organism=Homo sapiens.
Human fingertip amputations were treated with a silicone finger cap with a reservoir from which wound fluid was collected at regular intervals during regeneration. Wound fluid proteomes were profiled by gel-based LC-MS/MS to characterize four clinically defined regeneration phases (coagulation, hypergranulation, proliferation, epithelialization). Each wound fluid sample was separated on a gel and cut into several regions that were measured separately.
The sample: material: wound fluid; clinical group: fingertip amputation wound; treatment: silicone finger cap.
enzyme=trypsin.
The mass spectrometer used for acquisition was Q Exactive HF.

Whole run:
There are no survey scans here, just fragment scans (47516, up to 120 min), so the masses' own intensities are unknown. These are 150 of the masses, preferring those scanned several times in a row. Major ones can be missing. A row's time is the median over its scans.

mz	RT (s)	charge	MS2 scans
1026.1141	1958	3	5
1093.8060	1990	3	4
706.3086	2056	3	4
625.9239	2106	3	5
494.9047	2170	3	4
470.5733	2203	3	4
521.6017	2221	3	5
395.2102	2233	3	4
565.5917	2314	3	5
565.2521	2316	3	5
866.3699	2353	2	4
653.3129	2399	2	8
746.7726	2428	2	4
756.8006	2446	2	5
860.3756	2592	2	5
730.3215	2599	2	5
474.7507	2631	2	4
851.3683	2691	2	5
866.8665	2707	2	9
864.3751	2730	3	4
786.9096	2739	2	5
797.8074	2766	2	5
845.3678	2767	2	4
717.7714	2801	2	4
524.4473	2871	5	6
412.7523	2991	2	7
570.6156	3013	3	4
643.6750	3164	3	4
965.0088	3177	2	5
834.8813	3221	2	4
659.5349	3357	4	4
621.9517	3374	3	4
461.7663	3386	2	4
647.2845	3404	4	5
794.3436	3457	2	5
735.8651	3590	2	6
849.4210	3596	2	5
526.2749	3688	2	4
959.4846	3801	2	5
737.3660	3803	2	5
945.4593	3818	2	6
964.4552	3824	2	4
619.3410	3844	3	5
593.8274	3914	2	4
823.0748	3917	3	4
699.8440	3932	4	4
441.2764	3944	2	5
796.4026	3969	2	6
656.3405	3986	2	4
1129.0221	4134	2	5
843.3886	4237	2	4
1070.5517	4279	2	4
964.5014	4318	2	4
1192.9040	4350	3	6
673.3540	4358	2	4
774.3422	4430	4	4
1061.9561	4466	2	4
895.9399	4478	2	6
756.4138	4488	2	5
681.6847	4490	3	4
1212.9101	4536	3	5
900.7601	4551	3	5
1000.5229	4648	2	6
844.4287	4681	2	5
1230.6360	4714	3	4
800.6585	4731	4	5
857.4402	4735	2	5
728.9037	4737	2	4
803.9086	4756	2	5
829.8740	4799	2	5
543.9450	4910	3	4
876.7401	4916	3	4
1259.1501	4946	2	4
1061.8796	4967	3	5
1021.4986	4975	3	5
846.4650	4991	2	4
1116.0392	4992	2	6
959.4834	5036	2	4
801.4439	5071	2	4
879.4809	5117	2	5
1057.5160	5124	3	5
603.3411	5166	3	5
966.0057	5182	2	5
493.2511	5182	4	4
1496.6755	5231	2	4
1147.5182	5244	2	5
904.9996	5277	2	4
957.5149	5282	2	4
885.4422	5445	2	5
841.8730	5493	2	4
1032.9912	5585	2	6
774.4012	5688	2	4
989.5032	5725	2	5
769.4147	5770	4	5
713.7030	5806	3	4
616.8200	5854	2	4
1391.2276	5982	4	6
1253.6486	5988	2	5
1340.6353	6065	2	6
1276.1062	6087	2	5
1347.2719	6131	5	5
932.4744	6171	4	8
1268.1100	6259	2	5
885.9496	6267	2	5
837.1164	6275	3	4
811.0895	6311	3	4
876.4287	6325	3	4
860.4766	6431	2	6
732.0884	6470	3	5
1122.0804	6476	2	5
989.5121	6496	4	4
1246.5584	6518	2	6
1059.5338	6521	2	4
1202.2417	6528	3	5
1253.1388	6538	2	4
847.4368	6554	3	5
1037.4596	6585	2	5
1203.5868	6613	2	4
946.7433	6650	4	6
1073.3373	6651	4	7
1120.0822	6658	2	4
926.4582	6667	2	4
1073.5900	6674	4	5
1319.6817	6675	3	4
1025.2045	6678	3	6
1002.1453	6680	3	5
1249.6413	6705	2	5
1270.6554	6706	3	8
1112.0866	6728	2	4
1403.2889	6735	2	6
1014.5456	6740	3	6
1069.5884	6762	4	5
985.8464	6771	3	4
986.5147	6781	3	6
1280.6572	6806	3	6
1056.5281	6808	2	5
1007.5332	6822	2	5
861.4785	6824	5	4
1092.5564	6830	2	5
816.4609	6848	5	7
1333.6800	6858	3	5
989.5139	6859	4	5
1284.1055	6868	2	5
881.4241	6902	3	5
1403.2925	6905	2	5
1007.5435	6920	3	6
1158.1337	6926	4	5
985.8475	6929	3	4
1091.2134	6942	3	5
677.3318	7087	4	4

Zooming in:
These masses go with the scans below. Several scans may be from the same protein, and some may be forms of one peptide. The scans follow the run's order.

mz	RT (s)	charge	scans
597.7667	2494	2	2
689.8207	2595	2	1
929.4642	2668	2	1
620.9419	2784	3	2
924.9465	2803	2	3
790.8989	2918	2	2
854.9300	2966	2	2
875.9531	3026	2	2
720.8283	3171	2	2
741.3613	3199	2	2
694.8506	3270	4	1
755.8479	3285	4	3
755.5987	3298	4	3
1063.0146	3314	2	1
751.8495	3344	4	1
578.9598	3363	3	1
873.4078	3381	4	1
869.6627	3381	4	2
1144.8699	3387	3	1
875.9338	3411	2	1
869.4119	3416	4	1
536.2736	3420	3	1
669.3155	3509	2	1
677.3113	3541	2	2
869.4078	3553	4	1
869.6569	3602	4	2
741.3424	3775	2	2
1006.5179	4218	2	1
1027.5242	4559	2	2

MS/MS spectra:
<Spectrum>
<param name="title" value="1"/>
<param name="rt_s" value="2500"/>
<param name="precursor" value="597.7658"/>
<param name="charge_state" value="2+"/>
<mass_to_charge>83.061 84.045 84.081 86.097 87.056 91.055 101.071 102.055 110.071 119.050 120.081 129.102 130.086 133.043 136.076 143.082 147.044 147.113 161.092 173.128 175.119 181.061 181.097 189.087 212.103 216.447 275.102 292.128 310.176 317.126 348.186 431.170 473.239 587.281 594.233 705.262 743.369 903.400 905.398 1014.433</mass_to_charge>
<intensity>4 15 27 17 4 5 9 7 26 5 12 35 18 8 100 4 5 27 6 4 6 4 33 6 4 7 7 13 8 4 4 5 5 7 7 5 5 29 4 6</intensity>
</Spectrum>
ID: YQC(cam)K(fo)NYYK
Probability correct: 90%
Protein: Haptoglobin (HP, P00738)
Peaks accounted for: y1+ +K at 147.11; y2+ +Y at 310.18; y3+ +Y at 473.24; y4+ +N at 587.28; y5+ +K(fo) at 743.37; y6+ +C(cam) at 903.40; b2+ +YQ at 292.13; y1-H2O+ at 129.10; y1-NH3+ at 130.09; y7-NH3+ at 1014.43; b2-NH3+ at 275.10; b5-NH3+ at 705.26; C(cam)K(fo) internal at 317.13; C(cam)K(fo)N internal at 431.17; C(cam)K(fo)NY internal at 594.23; imm. Q-NH3 at 84.05; imm. K-NH3 at 84.08; imm. N at 87.06; imm. Q at 101.07; imm. C(cam) at 133.04; imm. Y at 136.08

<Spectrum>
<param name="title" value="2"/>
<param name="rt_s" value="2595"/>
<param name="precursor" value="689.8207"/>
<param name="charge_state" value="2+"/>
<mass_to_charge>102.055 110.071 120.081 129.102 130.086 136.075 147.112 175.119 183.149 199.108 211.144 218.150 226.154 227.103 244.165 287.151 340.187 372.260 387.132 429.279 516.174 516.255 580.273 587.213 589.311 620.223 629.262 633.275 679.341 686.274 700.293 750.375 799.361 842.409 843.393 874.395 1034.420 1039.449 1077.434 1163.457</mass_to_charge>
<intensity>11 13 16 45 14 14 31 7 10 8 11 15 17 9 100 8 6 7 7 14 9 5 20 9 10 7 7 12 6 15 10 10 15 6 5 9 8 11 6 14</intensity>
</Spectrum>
ID: LPEC(cam)EAVC(triox)GKPK
Probability correct: 90%
Protein: Haptoglobin (HP, P00738) (or a close relative)
Peaks accounted for: y1+ +K at 147.11; y2+ +P at 244.17; y3+ +K at 372.26; y4+ +G at 429.28; y5+ +C(triox) at 580.27; y6+ +V at 679.34; y7+ +A at 750.38; y9+ +C(cam)E at 1039.45; y11++ +PE at 633.28; b2+ +LP at 211.14; b3+ +E at 340.19; b5+ +C(cam)E at 629.26; b6+ +A at 700.29; b7+ +V at 799.36; y1-H2O+ at 129.10; y1-NH3+ at 130.09; y2-H2O+ at 226.15; a2+ at 183.15; PE-CO internal at 199.11; PE internal at 227.10; PEC(cam) internal at 387.13; PEC(cam)E internal at 516.17; PEC(cam)EA internal at 587.21; PEC(cam)EAV internal at 686.27; imm. E at 102.06

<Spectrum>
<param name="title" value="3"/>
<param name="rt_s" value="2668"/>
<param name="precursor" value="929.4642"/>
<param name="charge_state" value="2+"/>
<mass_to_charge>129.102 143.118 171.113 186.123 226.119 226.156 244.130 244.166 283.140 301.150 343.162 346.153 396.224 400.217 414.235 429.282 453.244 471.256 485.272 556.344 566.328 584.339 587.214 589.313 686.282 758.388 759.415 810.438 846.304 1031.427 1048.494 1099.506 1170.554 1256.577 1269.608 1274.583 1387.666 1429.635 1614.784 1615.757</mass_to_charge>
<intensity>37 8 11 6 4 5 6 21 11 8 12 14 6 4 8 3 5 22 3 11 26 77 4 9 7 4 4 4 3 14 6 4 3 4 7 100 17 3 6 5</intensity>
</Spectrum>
ID: AVGDKLPEC(cam)EAVC(cam)GKPK
Probability correct: 99%
Protein: Haptoglobin (HP, P00738) (or a close relative)
Peaks accounted for: y2+ +PK at 244.17; y4+ +GK at 429.28; y5+ +C(cam) at 589.31; y7+ +AV at 759.42; y9+ +C(cam)E at 1048.49; y11+ +PE at 1274.58; y12+ +L at 1387.67; y13++ +K at 758.39; b2+ +AV at 171.11; b4+ +GD at 343.16; b5+ +K at 471.26; b6+ +L at 584.34; b8+ +PE at 810.44; b10+ +C(cam)E at 1099.51; b11+ +A at 1170.55; b12+ +V at 1269.61; b13+ +C(cam) at 1429.64; b15+ +GK at 1614.78; y1-H2O+ at 129.10; y2-H2O+ at 226.16; y11-H2O+ at 1256.58; b5-H2O+ at 453.24; b6-H2O+ at 566.33; a2+ at 143.12; a6+ at 556.34; GK internal at 186.12; DK internal at 244.13; GDK internal at 301.15; C(cam)GK internal at 346.15; VGDK internal at 400.22; GDKL internal at 414.24; PEC(cam)EA internal at 587.21; PEC(cam)EAV internal at 686.28

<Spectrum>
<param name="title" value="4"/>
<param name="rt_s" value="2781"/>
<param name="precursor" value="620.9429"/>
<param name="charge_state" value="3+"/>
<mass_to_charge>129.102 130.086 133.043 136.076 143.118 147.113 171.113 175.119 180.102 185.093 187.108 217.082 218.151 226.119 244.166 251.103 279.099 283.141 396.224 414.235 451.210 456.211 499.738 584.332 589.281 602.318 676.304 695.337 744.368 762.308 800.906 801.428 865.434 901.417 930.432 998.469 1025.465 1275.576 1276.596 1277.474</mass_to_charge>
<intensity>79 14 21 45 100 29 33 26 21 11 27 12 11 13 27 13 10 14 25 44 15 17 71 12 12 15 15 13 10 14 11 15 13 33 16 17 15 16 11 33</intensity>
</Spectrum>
ID: AVGDKLPEC(cam)EADDGC(cam)PK
Probability correct: 90%
Protein: Haptoglobin (HP, P00738)
Peaks accounted for: y1+ +K at 147.11; y2+ +P at 244.17; y7+ at 762.31; y11+ at 1277.47; b2+ +AV at 171.11; y1-H2O+ at 129.10; y1-NH3+ at 130.09; a2+ at 143.12; GDKL internal at 414.24; imm. C(cam) at 133.04

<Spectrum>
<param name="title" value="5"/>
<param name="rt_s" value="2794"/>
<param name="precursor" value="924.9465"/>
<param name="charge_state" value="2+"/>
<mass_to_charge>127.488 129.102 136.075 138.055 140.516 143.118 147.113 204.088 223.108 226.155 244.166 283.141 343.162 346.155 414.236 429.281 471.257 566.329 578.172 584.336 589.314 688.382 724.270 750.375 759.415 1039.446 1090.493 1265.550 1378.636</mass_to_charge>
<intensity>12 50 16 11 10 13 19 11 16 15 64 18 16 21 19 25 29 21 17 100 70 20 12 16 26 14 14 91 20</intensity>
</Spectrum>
Compared with scan 3, the neutral mass is about 9.04 Da lighter. Shared peaks include scan 3's b4+, b5+, b6+, y2+, y4+, y5+ and y7+. Shifted by that mass: that scan's y11+ to 1265.55, y12+ to 1378.64.
ID: AVGDKLPEC(triox)EAVC(cam)GKPK
Probability correct: 85%
Protein: Haptoglobin (HP, P00738) (or a close relative)
Peaks accounted for: y1+ +K at 147.11; y2+ +P at 244.17; y4+ +GK at 429.28; y5+ +C(cam) at 589.31; y6+ +V at 688.38; y7+ +A at 759.42; y11+ at 1265.55; y12+ +L at 1378.64; b4+ at 343.16; b5+ +K at 471.26; b6+ +L at 584.34; y1-H2O+ at 129.10; y2-H2O+ at 226.16; b6-H2O+ at 566.33; a2+ at 143.12; C(cam)GK internal at 346.16; GDKL internal at 414.24

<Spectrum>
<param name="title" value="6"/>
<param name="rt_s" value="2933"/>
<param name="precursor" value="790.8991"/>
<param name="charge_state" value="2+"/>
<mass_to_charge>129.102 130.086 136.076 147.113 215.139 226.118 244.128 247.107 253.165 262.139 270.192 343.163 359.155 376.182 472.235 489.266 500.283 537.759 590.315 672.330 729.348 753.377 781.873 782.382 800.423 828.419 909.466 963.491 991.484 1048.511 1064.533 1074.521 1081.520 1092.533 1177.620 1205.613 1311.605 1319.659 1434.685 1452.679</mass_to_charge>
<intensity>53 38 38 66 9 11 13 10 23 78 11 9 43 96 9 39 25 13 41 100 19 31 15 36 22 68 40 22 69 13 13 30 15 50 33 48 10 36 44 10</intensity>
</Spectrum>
ID: LRTEGDGVYTLNDK
Probability correct: 99%
Protein: Haptoglobin (HP, P00738) (or a close relative)
Peaks accounted for: y1+ +K at 147.11; y2+ +D at 262.14; y3+ +N at 376.18; y4+ +L at 489.27; y5+ +T at 590.32; y6+ +Y at 753.38; y8+ +GV at 909.47; y10+ +GD at 1081.52; y12+ +TE at 1311.61; b2+ +LR at 270.19; b4+ +TE at 500.28; b6+ +GD at 672.33; b7+ +G at 729.35; b8+ +V at 828.42; b9+ +Y at 991.48; b10+ +T at 1092.53; b11+ +L at 1205.61; b12+ +N at 1319.66; b13+ +D at 1434.69; y1-H2O+ at 129.10; y1-NH3+ at 130.09; y2-H2O+ at 244.13; y3-NH3+ at 359.16; y4-NH3+ at 472.24; b2-NH3+ at 253.17; b10-H2O+ at 1074.52; b10-H2O++ at 537.76; a8+ at 800.42; a9+ at 963.49; a10+ at 1064.53; a11+ at 1177.62; precursor-NH3++ at 782.38; TL internal at 215.14; LND internal at 343.16; imm. Y at 136.08

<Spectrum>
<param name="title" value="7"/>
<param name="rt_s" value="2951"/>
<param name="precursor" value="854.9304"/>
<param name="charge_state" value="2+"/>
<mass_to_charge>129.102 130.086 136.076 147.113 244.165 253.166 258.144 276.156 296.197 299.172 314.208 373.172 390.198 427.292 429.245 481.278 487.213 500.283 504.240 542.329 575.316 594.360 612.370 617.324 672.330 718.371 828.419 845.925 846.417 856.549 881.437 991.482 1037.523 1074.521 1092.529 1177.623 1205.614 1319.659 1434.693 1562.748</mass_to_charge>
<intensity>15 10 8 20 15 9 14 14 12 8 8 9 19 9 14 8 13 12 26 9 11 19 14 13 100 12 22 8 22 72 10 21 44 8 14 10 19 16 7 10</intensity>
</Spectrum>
ID: LRTEGDGVYTLNNEK
Probability correct: 99%
Protein: Haptoglobin (HP, P00738)
Peaks accounted for: y1+ +K at 147.11; y2+ +E at 276.16; y3+ +N at 390.20; y4+ +N at 504.24; y5+ +L at 617.32; y6+ +T at 718.37; y7+ +Y at 881.44; y9+ +GV at 1037.52; b4+ at 500.28; b6+ +GD at 672.33; b8+ +GV at 828.42; b9+ +Y at 991.48; b10+ +T at 1092.53; b11+ +L at 1205.61; b12+ +N at 1319.66; b14+ +NE at 1562.75; y1-H2O+ at 129.10; y1-NH3+ at 130.09; y2-H2O+ at 258.14; y3-NH3+ at 373.17; y4-NH3+ at 487.21; b2-NH3+ at 253.17; b10-H2O+ at 1074.52; a11+ at 1177.62; precursor-H2O++ at 845.93; precursor-NH3++ at 846.42; imm. Y at 136.08

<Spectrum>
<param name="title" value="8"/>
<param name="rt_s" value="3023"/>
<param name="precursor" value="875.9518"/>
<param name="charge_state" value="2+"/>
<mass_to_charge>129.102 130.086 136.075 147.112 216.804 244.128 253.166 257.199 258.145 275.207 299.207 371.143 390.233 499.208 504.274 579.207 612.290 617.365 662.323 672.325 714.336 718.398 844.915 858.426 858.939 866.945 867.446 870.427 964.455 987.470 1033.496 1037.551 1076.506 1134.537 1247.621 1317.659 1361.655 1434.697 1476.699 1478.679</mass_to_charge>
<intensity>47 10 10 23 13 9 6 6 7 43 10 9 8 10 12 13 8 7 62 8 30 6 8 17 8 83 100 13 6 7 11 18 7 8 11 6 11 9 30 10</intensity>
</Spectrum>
ID: (ac)-LRTEGDGVYTLNDKK
Probability correct: 35%
Protein: Haptoglobin (HP, P00738) (or a close relative), if the peptide is right
Peaks accounted for: y1+ +K at 147.11; y2+ +K at 275.21; y3+ +D at 390.23; y4+ +N at 504.27; y5+ +L at 617.37; y6+ +T at 718.40; y9+ +GVY at 1037.55; b6+ at 714.34; b8+ +GV at 870.43; b9+ +Y at 1033.50; b10+ +T at 1134.54; b11+ +L at 1247.62; b12+ +N at 1361.66; b13+ +D at 1476.70; y1-H2O+ at 129.10; y1-NH3+ at 130.09; b12-H2O++ at 672.33; precursor-H2O++ at 866.95; precursor-NH3++ at 867.45; DK internal at 244.13; imm. Y at 136.08

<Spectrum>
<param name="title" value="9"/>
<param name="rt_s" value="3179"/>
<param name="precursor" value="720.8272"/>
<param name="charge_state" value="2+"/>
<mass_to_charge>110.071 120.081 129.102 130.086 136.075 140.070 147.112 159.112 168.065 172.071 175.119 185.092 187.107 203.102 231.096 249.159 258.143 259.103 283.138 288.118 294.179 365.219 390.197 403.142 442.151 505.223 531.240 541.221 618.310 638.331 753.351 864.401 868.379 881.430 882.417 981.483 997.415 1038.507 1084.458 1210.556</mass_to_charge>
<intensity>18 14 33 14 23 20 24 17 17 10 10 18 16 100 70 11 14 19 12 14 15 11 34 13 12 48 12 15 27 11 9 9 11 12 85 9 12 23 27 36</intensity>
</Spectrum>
ID: TEGDGVYTLN(deam)NEK
Probability correct: 95%
Protein: Haptoglobin (HP, P00738)
Peaks accounted for: y1+ +K at 147.11; y3+ +NE at 390.20; y4+ +N(deam) at 505.22; y5+ +L at 618.31; y7+ +YT at 882.42; y8+ +V at 981.48; y9+ +G at 1038.51; y11+ +GD at 1210.56; b2+ +TE at 231.10; b3+ +G at 288.12; b4+ +D at 403.14; y1-H2O+ at 129.10; y1-NH3+ at 130.09; y2-H2O+ at 258.14; y7-H2O+ at 864.40; b5-H2O+ at 442.15; b6-H2O+ at 541.22; a2+ at 203.10; imm. Y at 136.08

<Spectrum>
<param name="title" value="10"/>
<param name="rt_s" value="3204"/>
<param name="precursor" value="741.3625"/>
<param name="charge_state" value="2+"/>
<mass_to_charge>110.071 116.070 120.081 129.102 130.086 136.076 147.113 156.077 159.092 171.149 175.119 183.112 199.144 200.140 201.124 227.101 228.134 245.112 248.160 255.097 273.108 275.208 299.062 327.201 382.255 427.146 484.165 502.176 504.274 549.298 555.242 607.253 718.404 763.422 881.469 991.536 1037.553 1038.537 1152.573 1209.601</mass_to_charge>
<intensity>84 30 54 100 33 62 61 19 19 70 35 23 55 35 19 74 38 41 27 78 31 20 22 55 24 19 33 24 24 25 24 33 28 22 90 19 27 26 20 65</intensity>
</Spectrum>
ID: (ac)-TEGDGVYTLNDKK
Probability correct: 85%
Protein: Haptoglobin (HP, P00738) (or a close relative)
Peaks accounted for: y1+ +K at 147.11; y2+ +K at 275.21; y4+ +ND at 504.27; y6+ +TL at 718.40; y7+ +Y at 881.47; y9+ +GV at 1037.55; y10+ +D at 1152.57; y11+ +G at 1209.60; b2+ +(ac)-TE at 273.11; b5+ +GDG at 502.18; y1-H2O+ at 129.10; y1-NH3+ at 130.09; b2-H2O+ at 255.10; b4-H2O+ at 427.15; b5-H2O+ at 484.17; a1+ at 116.07; a2+ at 245.11; LN-CO internal at 200.14; LN internal at 228.13; imm. Y at 136.08

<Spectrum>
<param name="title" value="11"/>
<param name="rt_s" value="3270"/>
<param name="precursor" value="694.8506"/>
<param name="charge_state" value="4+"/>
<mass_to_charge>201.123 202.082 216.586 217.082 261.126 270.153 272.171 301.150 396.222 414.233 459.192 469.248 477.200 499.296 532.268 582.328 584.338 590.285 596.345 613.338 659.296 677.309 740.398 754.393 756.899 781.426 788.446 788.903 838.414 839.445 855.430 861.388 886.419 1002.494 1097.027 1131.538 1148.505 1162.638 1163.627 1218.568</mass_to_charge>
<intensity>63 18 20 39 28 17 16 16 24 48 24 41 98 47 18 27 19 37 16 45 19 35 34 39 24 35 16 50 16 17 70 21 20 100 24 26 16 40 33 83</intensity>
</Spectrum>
ID: AVGDKLPEC(cam)EAVC(cam)GKPK(ac)NPANPVQR
Probability correct: 35%
Protein: Haptoglobin (HP, P00738) (or a close relative), if the peptide is right
Peaks accounted for: y4+ at 499.30; y5+ +N at 613.34; y7+ +PA at 781.43; y10+ +PK(ac)N at 1162.64; y13++ +C(cam)GK at 754.39; y15++ +AV at 839.45; y19++ at 1097.03; b6+ at 584.34

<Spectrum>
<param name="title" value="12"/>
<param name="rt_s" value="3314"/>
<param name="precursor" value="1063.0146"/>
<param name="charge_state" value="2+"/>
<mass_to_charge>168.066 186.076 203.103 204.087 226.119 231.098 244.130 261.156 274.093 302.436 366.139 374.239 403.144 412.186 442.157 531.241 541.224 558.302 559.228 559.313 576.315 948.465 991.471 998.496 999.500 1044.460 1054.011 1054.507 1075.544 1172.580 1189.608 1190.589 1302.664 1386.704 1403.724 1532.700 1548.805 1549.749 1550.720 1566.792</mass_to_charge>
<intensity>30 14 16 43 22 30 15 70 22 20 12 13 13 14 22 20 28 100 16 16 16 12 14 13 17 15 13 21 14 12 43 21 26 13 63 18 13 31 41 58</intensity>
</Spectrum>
Against scan 9, the neutral mass is about 684.37 Da heavier. Shared peaks include scan 9's b2+ and b4+. Shifted by that mass: that scan's y4+ to 1189.61 (y9+ here), y5+ to 1302.66 (y10+ here), y7+ to 1566.79 (y12+ here).
ID: TEGDGVYTLNNEKQW(ox)INK
Probability correct: 90%
Protein: Haptoglobin (HP, P00738)
Peaks accounted for: y2+ +NK at 261.16; y3+ +I at 374.24; y4+ +W(ox) at 576.32; y8+ at 1075.54; y9+ +N at 1189.61; y10+ +L at 1302.66; y11+ +T at 1403.72; y12+ +Y at 1566.79; b2+ +TE at 231.10; b4+ +GD at 403.14; b6+ +GV at 559.23; y2-NH3+ at 244.13; y4-H2O+ at 558.30; y9-NH3+ at 1172.58; y11-NH3+ at 1386.70; y12-H2O+ at 1548.81; y12-NH3+ at 1549.75; b5-H2O+ at 442.16; b6-H2O+ at 541.22; b14-NH3+ at 1532.70; a2+ at 203.10; a6+ at 531.24; precursor-H2O++ at 1054.01; precursor-NH3++ at 1054.51

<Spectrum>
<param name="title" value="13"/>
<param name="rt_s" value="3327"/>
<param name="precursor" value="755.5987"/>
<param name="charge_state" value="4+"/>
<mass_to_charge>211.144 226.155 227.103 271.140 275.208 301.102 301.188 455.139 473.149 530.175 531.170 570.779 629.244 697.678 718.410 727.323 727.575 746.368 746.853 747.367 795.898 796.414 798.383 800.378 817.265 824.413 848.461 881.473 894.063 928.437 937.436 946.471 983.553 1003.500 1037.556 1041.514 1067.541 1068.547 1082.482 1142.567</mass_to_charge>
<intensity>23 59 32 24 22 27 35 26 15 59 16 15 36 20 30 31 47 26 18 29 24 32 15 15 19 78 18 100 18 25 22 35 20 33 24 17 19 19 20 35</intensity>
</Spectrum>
ID: LPEC(cam)EADDGC(cam)PKPPEIAHGYVEH(cam)SVR
Probability correct: 25%
Close rivals: LPEC(cam)EADDGC(cam)PKPPEIAH(cam)GYVEHSVR, 5%
Same sequence; the site is what is uncertain.
Protein: Haptoglobin (HP, P00738), if the peptide is right
Fragments explained for the first candidate: y7+ at 946.47; y8+ +G at 1003.50; y9++ +H at 570.78; y14++ at 824.41; y23+++ at 894.06; y25++++ +PE at 727.32; b2+ +LP at 211.14; y25++++ iso1 at 727.58

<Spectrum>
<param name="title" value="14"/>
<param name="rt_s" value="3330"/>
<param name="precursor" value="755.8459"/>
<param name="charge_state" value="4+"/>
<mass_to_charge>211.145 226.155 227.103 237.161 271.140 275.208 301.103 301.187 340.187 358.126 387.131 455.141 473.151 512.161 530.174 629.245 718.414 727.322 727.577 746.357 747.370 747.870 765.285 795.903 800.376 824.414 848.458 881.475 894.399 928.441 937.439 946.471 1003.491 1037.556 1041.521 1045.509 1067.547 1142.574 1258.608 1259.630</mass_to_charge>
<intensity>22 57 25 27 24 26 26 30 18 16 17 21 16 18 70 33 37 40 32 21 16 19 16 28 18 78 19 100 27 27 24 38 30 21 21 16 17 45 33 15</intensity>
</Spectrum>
ID: LPEC(cam)EADDGC(cam)PK(cm)PPEIAHGYVEHSVR
Probability correct: 35%
Protein: Haptoglobin (HP, P00738), if the peptide is right
Peaks accounted for: y8+ at 946.47; y13++ at 747.37; y14++ +P at 795.90; y23+++ at 894.40; y25++++ +PE at 727.58; b2+ +LP at 211.15; b3+ +E at 340.19; y13++ iso1 at 747.87

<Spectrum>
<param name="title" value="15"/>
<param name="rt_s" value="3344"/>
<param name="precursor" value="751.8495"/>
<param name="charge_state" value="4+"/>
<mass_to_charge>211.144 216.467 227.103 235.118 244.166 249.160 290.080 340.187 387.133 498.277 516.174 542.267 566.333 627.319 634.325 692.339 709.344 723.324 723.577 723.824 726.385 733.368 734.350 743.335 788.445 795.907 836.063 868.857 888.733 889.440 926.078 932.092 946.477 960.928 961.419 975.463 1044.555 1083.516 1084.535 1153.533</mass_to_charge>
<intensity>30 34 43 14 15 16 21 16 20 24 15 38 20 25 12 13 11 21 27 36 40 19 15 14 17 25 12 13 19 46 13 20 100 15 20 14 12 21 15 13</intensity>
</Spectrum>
ID: LPEC(cam)EADDGC(cam)PK(ac)PPEIAHGYVEHSVR
Probability correct: 30%
Protein: Haptoglobin (HP, P00738), if the peptide is right
Peaks accounted for: y4+ at 498.28; y5+ +E at 627.32; y6+ +V at 726.39; y7+ +Y at 889.44; y8+ +G at 946.48; y9+ +H at 1083.52; y9++ at 542.27; y11++ +IA at 634.33; y14++ +PPE at 795.91; y18+++ at 692.34; y24+++ at 932.09; b2+ +LP at 211.14; b3+ +E at 340.19; b17++ at 961.42; PE internal at 227.10; EC(cam) internal at 290.08; PEC(cam) internal at 387.13; PEC(cam)E internal at 516.17

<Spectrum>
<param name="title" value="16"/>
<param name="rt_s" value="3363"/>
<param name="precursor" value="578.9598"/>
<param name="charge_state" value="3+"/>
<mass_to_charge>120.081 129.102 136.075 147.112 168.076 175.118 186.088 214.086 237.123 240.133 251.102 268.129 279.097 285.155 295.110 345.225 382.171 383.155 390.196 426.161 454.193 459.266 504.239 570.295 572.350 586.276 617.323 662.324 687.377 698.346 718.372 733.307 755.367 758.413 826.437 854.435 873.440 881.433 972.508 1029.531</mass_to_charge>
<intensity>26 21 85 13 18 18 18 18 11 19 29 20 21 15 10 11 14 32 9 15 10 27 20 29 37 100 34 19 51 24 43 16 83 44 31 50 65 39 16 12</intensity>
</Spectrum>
Compared with scan 7, the neutral mass is about 26.01 Da heavier. Recurring here: that scan's y1+, y3+, y4+, y5+, y6+ and y7+. Shifted by that mass: scan 7's b6+ to 698.35, b8+ to 854.44.
ID: (+26)-LRTEGDGVYTLNNEK
Probability correct: 60%
Protein: Haptoglobin (HP, P00738), if the peptide is right
Peaks accounted for: y1+ +K at 147.11; y3+ +NE at 390.20; y4+ +N at 504.24; y5+ +L at 617.32; y6+ +T at 718.37; y7+ +Y at 881.43; b6+ at 698.35; b7+ +G at 755.37; b8+ +V at 854.44; y1-H2O+ at 129.10; a8+ at 826.44; imm. Y at 136.08

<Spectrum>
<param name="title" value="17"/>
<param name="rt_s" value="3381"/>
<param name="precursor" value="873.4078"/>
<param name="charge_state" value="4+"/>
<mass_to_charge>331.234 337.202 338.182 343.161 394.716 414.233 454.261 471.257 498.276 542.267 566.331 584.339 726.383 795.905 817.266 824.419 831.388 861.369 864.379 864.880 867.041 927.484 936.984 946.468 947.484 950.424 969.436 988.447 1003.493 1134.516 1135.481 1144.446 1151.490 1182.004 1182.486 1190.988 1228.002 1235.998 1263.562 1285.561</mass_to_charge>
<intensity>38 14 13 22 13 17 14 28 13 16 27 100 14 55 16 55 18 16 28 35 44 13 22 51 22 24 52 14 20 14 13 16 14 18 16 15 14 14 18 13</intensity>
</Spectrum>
ID: AVGDKLPEC(cam)EADDGC(cam)PK(cm)PPEIAHGYVEHSVR
Probability correct: 35%
Protein: Haptoglobin (HP, P00738), if the peptide is right
Peaks accounted for: y4+ at 498.28; y6+ +VE at 726.38; y8+ +GY at 946.47; y9++ +H at 542.27; y14++ at 795.91; b4+ at 343.16; b5+ +K at 471.26; b6+ +L at 584.34; b12+ at 1285.56; b6-H2O+ at 566.33; GDKL internal at 414.23; DKLP internal at 454.26

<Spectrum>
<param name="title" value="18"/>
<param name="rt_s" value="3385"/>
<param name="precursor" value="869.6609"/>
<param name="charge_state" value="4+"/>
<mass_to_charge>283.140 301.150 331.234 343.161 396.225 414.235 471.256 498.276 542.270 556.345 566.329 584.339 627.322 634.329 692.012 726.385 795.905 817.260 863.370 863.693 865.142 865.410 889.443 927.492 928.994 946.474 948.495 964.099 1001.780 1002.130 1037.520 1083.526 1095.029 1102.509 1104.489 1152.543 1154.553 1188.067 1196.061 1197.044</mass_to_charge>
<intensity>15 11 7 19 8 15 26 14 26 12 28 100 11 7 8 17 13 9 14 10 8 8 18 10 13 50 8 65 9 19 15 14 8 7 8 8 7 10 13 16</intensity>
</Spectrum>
ID: AVGDKLPEC(cam)EADDGC(cam)PK(carb)PPEIAHGYVEHSVR
Probability correct: 30%
Protein: Haptoglobin (HP, P00738), if the peptide is right
Peaks accounted for: y4+ at 498.28; y5+ +E at 627.32; y6+ +V at 726.39; y7+ +Y at 889.44; y8+ +G at 946.47; y9+ +H at 1083.53; y9++ at 542.27; y10+ +A at 1154.55; y11++ +I at 634.33; y14++ +PPE at 795.91; y29+++ at 1102.51; b4+ at 343.16; b5+ +K at 471.26; b6+ +L at 584.34; b22++ at 1197.04; b6-H2O+ at 566.33; b11-H2O+ at 1152.54; a6+ at 556.35; precursor-H2O++++ at 865.14; precursor-NH3++++ at 865.41; GDK internal at 301.15; GDKL internal at 414.24

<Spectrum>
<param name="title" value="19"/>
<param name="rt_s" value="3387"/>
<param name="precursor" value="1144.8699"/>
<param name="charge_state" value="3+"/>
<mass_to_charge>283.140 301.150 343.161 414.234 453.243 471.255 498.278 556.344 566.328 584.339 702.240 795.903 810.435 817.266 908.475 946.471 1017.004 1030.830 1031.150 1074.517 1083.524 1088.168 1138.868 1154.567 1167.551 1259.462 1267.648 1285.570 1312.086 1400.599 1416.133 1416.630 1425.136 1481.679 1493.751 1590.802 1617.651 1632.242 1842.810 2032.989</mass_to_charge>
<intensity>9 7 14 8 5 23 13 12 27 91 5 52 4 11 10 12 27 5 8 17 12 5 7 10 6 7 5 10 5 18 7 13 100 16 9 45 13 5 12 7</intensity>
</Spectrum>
ID: AVGDKLPEC(cam)EADDGC(cam)PKPPEIAHGYVEHSVR
Probability correct: 99%
Protein: Haptoglobin (HP, P00738)
Peaks accounted for: y4+ at 498.28; y8+ at 946.47; y9+ +H at 1083.52; y10+ +A at 1154.57; y11+ +I at 1267.65; y13+ +PE at 1493.75; y14+ +P at 1590.80; y14++ at 795.90; y16++ +PK at 908.48; y18+ +GC(cam) at 2032.99; y18++ at 1017.00; y19++ +D at 1074.52; y21++ +AD at 1167.55; y23++ +C(cam)E at 1312.09; y25++ +PE at 1425.14; y26++ +L at 1481.68; y29+++ +GDK at 1088.17; b4+ at 343.16; b5+ +K at 471.26; b6+ +L at 584.34; b8+ +PE at 810.44; b12+ at 1285.57; b13+ +D at 1400.60; b15+ +GC(cam) at 1617.65; b17+ +PK at 1842.81; y25-H2O++ at 1416.13; y25-NH3++ at 1416.63; b5-H2O+ at 453.24; b6-H2O+ at 566.33; a6+ at 556.34; precursor-H2O+++ at 1138.87; GDK internal at 301.15; GDKL internal at 414.23; PEC(cam)EAD internal at 702.24

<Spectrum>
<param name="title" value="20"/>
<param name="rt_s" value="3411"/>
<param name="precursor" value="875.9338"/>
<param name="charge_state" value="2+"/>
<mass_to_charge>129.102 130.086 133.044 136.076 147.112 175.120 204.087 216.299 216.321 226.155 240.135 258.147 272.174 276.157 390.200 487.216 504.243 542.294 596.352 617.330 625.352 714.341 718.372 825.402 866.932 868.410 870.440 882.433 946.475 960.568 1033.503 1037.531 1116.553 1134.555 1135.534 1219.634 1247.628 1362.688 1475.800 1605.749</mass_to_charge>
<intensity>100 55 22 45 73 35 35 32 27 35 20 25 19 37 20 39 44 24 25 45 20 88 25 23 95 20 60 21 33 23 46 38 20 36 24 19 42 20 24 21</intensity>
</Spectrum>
Against scan 7, this peptide measures about 42.01 Da heavier. The peaks in common include that scan's y1+, y2+, y3+, y4+, y5+, y6+ and y9+. Moved by the same mass: scan 7's b4+ to 542.29, b6+ to 714.34, b8+ to 870.44, b9+ to 1033.50, b10+ to 1134.56.
ID: (ac)-LRTEGDGVYTLNNEK
Probability correct: 85%
Protein: Haptoglobin (HP, P00738)
Peaks accounted for: y1+ +K at 147.11; y2+ +E at 276.16; y3+ +N at 390.20; y4+ +N at 504.24; y5+ +L at 617.33; y6+ +T at 718.37; y9+ +GVY at 1037.53; b4+ at 542.29; b6+ +GD at 714.34; b8+ +GV at 870.44; b9+ +Y at 1033.50; b10+ +T at 1134.56; b11+ +L at 1247.63; y1-H2O+ at 129.10; y1-NH3+ at 130.09; y2-H2O+ at 258.15; y4-NH3+ at 487.22; y10-NH3+ at 1135.53; b10-H2O+ at 1116.55; a11+ at 1219.63; precursor-H2O++ at 866.93; imm. Y at 136.08

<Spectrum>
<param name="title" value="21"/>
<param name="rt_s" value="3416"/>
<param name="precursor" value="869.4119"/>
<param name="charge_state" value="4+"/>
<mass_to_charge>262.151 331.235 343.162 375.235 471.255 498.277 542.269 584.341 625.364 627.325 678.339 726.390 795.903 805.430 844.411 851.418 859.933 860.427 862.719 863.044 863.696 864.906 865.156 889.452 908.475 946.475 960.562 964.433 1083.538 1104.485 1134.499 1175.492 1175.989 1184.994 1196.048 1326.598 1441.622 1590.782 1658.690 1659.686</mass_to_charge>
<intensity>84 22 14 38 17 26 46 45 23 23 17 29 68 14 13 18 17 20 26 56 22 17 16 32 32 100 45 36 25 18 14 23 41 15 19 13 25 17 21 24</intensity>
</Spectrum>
ID: unknown

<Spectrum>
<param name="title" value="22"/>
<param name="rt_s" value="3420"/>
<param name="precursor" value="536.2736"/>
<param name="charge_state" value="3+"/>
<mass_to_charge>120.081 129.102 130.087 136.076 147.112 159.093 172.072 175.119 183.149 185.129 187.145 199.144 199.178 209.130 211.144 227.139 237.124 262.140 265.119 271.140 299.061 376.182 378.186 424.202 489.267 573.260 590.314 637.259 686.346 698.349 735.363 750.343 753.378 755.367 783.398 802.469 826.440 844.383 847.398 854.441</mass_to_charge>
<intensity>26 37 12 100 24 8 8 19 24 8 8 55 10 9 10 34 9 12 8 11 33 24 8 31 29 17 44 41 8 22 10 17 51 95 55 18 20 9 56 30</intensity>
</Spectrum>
Against scan 6, the neutral mass is about 26.02 Da heavier. The peaks in common include scan 6's y1+, y2+, y3+, y4+, y5+ and y6+. Moved by the same mass: that scan's b6+ to 698.35, b7+ to 755.37, b8+ to 854.44.
ID: (+26)-LRTEGDGVYTLNDK
Probability correct: 65%
Protein: Haptoglobin (HP, P00738) (or a close relative), if the peptide is right
Peaks accounted for: y1+ +K at 147.11; y2+ +D at 262.14; y3+ +N at 376.18; y4+ +L at 489.27; y5+ +T at 590.31; y6+ +Y at 753.38; b6+ at 698.35; b7+ +G at 755.37; b7++ at 378.19; b8+ +V at 854.44; y1-H2O+ at 129.10; y1-NH3+ at 130.09; y6-H2O+ at 735.36; a8+ at 826.44; YT-CO internal at 237.12; YT internal at 265.12; imm. Y at 136.08

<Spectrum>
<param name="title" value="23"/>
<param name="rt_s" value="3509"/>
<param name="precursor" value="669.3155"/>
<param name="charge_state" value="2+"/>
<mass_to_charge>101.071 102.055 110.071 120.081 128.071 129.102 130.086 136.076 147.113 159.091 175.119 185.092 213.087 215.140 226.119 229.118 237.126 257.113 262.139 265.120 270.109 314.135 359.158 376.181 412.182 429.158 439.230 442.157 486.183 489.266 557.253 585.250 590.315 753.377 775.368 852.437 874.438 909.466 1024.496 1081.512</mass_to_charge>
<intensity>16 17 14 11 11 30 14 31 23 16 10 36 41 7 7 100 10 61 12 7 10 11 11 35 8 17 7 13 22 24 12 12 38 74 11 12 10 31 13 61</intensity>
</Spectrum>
Compared with scan 6, the neutral mass is about 243.17 Da lighter. Recurring here: scan 6's y1+, y2+, y3+, y4+, y5+, y6+, y8+ and y10+. Moved by the same mass: scan 6's b4+ to 257.11 (b2+ here), b6+ to 429.16 (b4+ here), b7+ to 486.18 (b5+ here), b8+ to 585.25 (b6+ here).
ID: (+26)-TEGDGVYTLNDK
Probability correct: 85%
Protein: Haptoglobin (HP, P00738) (or a close relative)
Peaks accounted for: y1+ +K at 147.11; y2+ +D at 262.14; y3+ +N at 376.18; y4+ +L at 489.27; y5+ +T at 590.32; y6+ +Y at 753.38; y7+ +V at 852.44; y8+ +G at 909.47; y9+ +D at 1024.50; y10+ +G at 1081.51; b1+ +(+26)-T at 128.07; b2+ +E at 257.11; b3+ +G at 314.14; b4+ +D at 429.16; b5+ +G at 486.18; b6+ +V at 585.25; y1-H2O+ at 129.10; y1-NH3+ at 130.09; y3-NH3+ at 359.16; a2+ at 229.12; a6+ at 557.25; TL internal at 215.14; YT internal at 265.12; imm. E at 102.06; imm. Y at 136.08

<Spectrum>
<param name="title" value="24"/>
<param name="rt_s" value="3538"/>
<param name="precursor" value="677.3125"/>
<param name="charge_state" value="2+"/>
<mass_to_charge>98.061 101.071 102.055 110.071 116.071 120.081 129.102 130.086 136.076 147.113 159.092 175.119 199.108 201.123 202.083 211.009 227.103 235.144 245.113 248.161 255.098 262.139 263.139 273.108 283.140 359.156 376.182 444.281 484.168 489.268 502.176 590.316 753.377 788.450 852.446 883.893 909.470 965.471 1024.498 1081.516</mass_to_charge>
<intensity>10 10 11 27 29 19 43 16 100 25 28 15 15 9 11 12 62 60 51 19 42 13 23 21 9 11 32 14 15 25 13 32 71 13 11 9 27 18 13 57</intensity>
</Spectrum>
Compared with scan 10, the neutral mass is about 128.10 Da lighter. Shared peaks include that scan's b2+, b5+ and y1+. Moved by the same mass: scan 10's y4+ to 376.18 (y3+ here), y6+ to 590.32 (y5+ here), y7+ to 753.38 (y6+ here), y9+ to 909.47 (y8+ here), y11+ to 1081.52 (y10+ here).
ID: (ac)-TEGDGVYTLNDK
Probability correct: 80%
Protein: Haptoglobin (HP, P00738) (or a close relative), if the peptide is right
Peaks accounted for: y1+ +K at 147.11; y2+ +D at 262.14; y3+ +N at 376.18; y4+ +L at 489.27; y5+ +T at 590.32; y6+ +Y at 753.38; y7+ +V at 852.45; y8+ +G at 909.47; y9+ +D at 1024.50; y10+ +G at 1081.52; b2+ +(ac)-TE at 273.11; b5+ +GDG at 502.18; y1-H2O+ at 129.10; y1-NH3+ at 130.09; y3-NH3+ at 359.16; b2-H2O+ at 255.10; b5-H2O+ at 484.17; a1+ at 116.07; a2+ at 245.11; VY-CO internal at 235.14; VY internal at 263.14; imm. E at 102.06; imm. Y at 136.08

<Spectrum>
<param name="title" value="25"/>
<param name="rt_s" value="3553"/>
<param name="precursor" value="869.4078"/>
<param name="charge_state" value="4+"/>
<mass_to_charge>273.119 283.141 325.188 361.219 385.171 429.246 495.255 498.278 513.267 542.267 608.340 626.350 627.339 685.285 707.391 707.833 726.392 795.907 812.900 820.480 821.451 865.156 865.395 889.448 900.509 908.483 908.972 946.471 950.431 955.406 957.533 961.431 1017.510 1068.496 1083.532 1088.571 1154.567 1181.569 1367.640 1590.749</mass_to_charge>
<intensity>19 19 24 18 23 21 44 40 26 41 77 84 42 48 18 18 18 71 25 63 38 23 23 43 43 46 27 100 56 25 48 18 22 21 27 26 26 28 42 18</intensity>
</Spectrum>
ID: (ac)-AVGDKLPEC(cam)EADDGC(cam)PKPPEIAHGYVEHSVR
Probability correct: 40%
Protein: Haptoglobin (HP, P00738), if the peptide is right
Peaks accounted for: y3+ +SVR at 361.22; y4+ +H at 498.28; y6+ +VE at 726.39; y7+ +Y at 889.45; y8+ +G at 946.47; y9+ +H at 1083.53; y9++ at 542.27; y10+ +A at 1154.57; y14++ at 795.91; y16++ +PK at 908.48; y25+++ at 950.43; b4+ at 385.17; b5+ +K at 513.27; b6+ +L at 626.35; b5-H2O+ at 495.26; b6-H2O+ at 608.34; precursor-NH3++++ at 865.16

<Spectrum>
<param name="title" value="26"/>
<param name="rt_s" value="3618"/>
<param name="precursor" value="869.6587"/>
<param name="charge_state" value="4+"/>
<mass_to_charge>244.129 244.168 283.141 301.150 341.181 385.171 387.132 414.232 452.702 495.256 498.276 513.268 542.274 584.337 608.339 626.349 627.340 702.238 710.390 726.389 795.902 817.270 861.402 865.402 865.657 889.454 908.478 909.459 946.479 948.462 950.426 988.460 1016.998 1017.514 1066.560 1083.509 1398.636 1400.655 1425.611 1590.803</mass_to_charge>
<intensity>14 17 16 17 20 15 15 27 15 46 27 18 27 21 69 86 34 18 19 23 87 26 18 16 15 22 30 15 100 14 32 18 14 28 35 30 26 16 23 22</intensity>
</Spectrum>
ID: AVGDK(carb)LPEC(cam)EADDGC(cam)PKPPEIAHGYVEHSVR
Probability correct: 15%
Close rivals: (carb)-AVGDKLPEC(cam)EADDGC(cam)PKPPEIAHGYVEHSVR, 15%
Same sequence; the site is what is uncertain.
Protein: Haptoglobin (HP, P00738), if the peptide is right
Fragments explained for the first candidate: y4+ at 498.28; y6+ +VE at 726.39; y7+ +Y at 889.45; y8+ +G at 946.48; y9++ +H at 542.27; y14+ at 1590.80; y14++ at 795.90; y16++ +PK at 908.48; y18++ +GC(cam) at 1017.00; y28+++ at 1083.51; b6+ at 627.34; b26+++ at 950.43; b13-H2O+ at 1425.61; precursor-NH3++++ at 865.40; PEC(cam) internal at 387.13; PEC(cam)EAD internal at 702.24; precursor-NH3++++ iso1 at 865.66

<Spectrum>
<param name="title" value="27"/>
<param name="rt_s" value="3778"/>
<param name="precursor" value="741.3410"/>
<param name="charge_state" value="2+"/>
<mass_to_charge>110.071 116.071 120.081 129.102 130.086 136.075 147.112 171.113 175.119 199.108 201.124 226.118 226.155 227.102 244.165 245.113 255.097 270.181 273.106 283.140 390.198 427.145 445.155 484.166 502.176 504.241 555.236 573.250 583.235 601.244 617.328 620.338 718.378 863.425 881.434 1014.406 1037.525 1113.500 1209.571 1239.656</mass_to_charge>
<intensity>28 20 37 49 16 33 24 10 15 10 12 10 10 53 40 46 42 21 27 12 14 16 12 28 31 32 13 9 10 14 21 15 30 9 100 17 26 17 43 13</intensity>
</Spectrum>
Against scan 20, this peptide measures about 269.19 Da lighter. The peaks in common include scan 20's y1+, y3+, y4+, y5+, y6+ and y9+. Shifted by that mass: that scan's b4+ to 273.11 (b2+ here), b6+ to 445.16 (b4+ here), b8+ to 601.24 (b6+ here).
ID: (ac)-TEGDGVYTLNNEK
Probability correct: 75%
Protein: Haptoglobin (HP, P00738), if the peptide is right
Peaks accounted for: y1+ +K at 147.11; y3+ +NE at 390.20; y4+ +N at 504.24; y5+ +L at 617.33; y6+ +T at 718.38; y7+ +Y at 881.43; y9+ +GV at 1037.53; y11+ +GD at 1209.57; b2+ +(ac)-TE at 273.11; b4+ +GD at 445.16; b5+ +G at 502.18; b6+ +V at 601.24; y1-H2O+ at 129.10; y1-NH3+ at 130.09; y7-H2O+ at 863.43; b2-H2O+ at 255.10; b4-H2O+ at 427.15; b5-H2O+ at 484.17; b6-H2O+ at 583.24; a1+ at 116.07; a2+ at 245.11; a6+ at 573.25; imm. Y at 136.08

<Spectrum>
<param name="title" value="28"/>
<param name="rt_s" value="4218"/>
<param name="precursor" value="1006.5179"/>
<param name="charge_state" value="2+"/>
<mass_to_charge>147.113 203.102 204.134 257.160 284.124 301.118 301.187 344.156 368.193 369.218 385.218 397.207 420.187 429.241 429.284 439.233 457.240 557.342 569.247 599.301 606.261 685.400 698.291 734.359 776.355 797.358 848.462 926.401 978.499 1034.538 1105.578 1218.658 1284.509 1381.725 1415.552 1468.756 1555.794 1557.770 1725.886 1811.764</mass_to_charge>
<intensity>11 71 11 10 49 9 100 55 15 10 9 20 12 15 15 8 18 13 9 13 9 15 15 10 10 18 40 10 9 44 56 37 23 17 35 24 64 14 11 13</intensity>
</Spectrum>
ID: ASQGISSYLAWYQQKPGK
Probability correct: 99%
Protein: Immunoglobulin kappa variable 1-8 (IGKV1-8, A0A0C4DH67) (or a close relative)
Peaks accounted for: y1+ +K at 147.11; y2+ +G at 204.13; y3+ +P at 301.19; y4+ +K at 429.28; y5+ +Q at 557.34; y6+ +Q at 685.40; y7+ +Y at 848.46; y8+ +W at 1034.54; y9+ +A at 1105.58; y10+ +L at 1218.66; y11+ +Y at 1381.73; y12+ +S at 1468.76; y13+ +S at 1555.79; y15+ +GI at 1725.89; b4+ at 344.16; b5+ +I at 457.24; b10+ at 978.50; b5-H2O+ at 439.23; b8-H2O+ at 776.36; QK internal at 257.16; QQK internal at 385.22; YQQ internal at 420.19

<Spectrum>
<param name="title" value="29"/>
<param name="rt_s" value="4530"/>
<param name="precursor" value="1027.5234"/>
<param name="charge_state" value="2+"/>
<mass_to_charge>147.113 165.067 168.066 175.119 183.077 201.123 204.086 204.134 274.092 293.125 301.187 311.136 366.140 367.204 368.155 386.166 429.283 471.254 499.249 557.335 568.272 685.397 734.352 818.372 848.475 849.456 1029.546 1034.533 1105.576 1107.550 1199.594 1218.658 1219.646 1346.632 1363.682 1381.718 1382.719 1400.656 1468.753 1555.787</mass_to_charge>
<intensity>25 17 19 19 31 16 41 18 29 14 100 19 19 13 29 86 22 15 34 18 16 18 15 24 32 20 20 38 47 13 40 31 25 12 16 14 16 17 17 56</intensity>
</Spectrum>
Relative to scan 28, the neutral mass is about 42.01 Da heavier. The peaks in common include scan 28's y6+, y7+, y8+, y9+, y10+, y11+, y12+ and y13+. Shifted by that mass: that scan's b4+ to 386.17, b5+ to 499.25.
ID: (ac)-ASQGISSYLAWYQQKPGK
Probability correct: 85%
Protein: Immunoglobulin kappa variable 1-8 (IGKV1-8, A0A0C4DH67) (or a close relative)
Peaks accounted for: y1+ +K at 147.11; y2+ +G at 204.13; y3+ +P at 301.19; y4+ +K at 429.28; y5+ +Q at 557.34; y6+ +Q at 685.40; y7+ +Y at 848.48; y8+ +W at 1034.53; y9+ +A at 1105.58; y10+ +L at 1218.66; y11+ +Y at 1381.72; y12+ +S at 1468.75; y13+ +S at 1555.79; b4+ at 386.17; b5+ +I at 499.25; b2-H2O+ at 183.08; b3-H2O+ at 311.14; b4-H2O+ at 368.16; b6-H2O+ at 568.27; b8-H2O+ at 818.37; a5+ at 471.25; IS internal at 201.12; y11+ iso1 at 1382.72

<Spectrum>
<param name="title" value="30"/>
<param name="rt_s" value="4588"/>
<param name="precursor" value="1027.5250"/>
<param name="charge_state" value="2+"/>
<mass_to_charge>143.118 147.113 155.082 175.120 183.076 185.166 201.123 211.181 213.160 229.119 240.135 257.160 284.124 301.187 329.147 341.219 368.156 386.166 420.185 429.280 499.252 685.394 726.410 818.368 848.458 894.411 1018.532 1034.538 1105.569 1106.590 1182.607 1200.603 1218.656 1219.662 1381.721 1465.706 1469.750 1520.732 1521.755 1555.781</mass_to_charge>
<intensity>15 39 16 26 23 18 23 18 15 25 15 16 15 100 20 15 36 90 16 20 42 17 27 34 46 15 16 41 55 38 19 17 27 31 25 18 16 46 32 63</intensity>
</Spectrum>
Same precursor as scan 29. Shared peaks include that scan's y4+, y6+, y7+, y8+, y9+, y10+, y11+ and y13+.
ID: (ac)-ASQGISSYLAWYQQKPGK
Probability correct: 90%
Protein: Immunoglobulin kappa variable 1-8 (IGKV1-8, A0A0C4DH67) (or a close relative)
Peaks accounted for: y1+ +K at 147.11; y3+ +PG at 301.19; y4+ +K at 429.28; y6+ +QQ at 685.39; y7+ +Y at 848.46; y8+ +W at 1034.54; y9+ +A at 1105.57; y10+ +L at 1218.66; y11+ +Y at 1381.72; y13+ +SS at 1555.78; b3+ +(ac)-ASQ at 329.15; b4+ +G at 386.17; b5+ +I at 499.25; b2-H2O+ at 183.08; b4-H2O+ at 368.16; b8-H2O+ at 818.37; PG internal at 155.08; IS internal at 201.12; QK internal at 257.16; YQQ internal at 420.19; y10+ iso1 at 1219.66

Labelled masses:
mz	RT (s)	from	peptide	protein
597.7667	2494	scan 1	YQC(cam)K(fo)NYYK	HP
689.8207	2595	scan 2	LPEC(cam)EAVC(triox)GKPK	HP (or a close relative)
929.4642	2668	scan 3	AVGDKLPEC(cam)EAVC(cam)GKPK	HP (or a close relative)
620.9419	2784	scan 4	AVGDKLPEC(cam)EADDGC(cam)PK	HP
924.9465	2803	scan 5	AVGDKLPEC(triox)EAVC(cam)GKPK	HP (or a close relative)
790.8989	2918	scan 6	LRTEGDGVYTLNDK	HP (or a close relative)
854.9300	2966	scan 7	LRTEGDGVYTLNNEK	HP
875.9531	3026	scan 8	(ac)-LRTEGDGVYTLNDKK (only a guess)	HP (or a close relative), if the peptide is right
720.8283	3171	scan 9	TEGDGVYTLN(deam)NEK	HP
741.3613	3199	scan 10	(ac)-TEGDGVYTLNDKK	HP (or a close relative)
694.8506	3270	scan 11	AVGDKLPEC(cam)EAVC(cam)GKPK(ac)NPANPVQR (only a guess)	HP (or a close relative), if the peptide is right
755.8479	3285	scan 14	LPEC(cam)EADDGC(cam)PK(cm)PPEIAHGYVEHSVR (only a guess)	HP, if the peptide is right
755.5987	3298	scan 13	LPEC(cam)EADDGC(cam)PKPPEIAHGYVEH(cam)SVR (only a guess)	HP, if the peptide is right
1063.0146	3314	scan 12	TEGDGVYTLNNEKQW(ox)INK	HP
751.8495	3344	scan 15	LPEC(cam)EADDGC(cam)PK(ac)PPEIAHGYVEHSVR (only a guess)	HP, if the peptide is right
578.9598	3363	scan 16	(+26)-LRTEGDGVYTLNNEK (uncertain)	HP, if the peptide is right
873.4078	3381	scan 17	AVGDKLPEC(cam)EADDGC(cam)PK(cm)PPEIAHGYVEHSVR (only a guess)	HP, if the peptide is right
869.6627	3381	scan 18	AVGDKLPEC(cam)EADDGC(cam)PK(carb)PPEIAHGYVEHSVR (only a guess)	HP, if the peptide is right
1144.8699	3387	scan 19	AVGDKLPEC(cam)EADDGC(cam)PKPPEIAHGYVEHSVR	HP
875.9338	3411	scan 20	(ac)-LRTEGDGVYTLNNEK	HP
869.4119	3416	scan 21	no label	-
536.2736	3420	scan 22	(+26)-LRTEGDGVYTLNDK (uncertain)	HP (or a close relative), if the peptide is right
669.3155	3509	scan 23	(+26)-TEGDGVYTLNDK	HP (or a close relative)
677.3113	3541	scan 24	(ac)-TEGDGVYTLNDK (uncertain)	HP (or a close relative), if the peptide is right
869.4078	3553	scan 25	(ac)-AVGDKLPEC(cam)EADDGC(cam)PKPPEIAHGYVEHSVR (only a guess)	HP, if the peptide is right
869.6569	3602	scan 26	AVGDK(carb)LPEC(cam)EADDGC(cam)PKPPEIAHGYVEHSVR (only a guess)	HP, if the peptide is right
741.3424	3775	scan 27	(ac)-TEGDGVYTLNNEK (uncertain)	HP, if the peptide is right
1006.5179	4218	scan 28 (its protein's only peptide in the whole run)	ASQGISSYLAWYQQKPGK	IGKV1-8 (or a close relative) (rests on one peptide)
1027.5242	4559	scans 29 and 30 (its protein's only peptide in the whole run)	(ac)-ASQGISSYLAWYQQKPGK	IGKV1-8 (or a close relative) (rests on one peptide)

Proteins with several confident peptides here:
- Scans 1, 2, 3, 4, 5, 6, 7, 9, 10, 12, 19, 20 and 23: 11 peptides of Haptoglobin (HP, P00738). These scans cover residues 50-72, 78-108 and 117-153 of its 406 residues. 5 of the peptides could also come from a close relative. Scans 8, 11, 13, 14, 15, 16, 17, 18, 22, 24, 25, 26 and 27 may belong here too.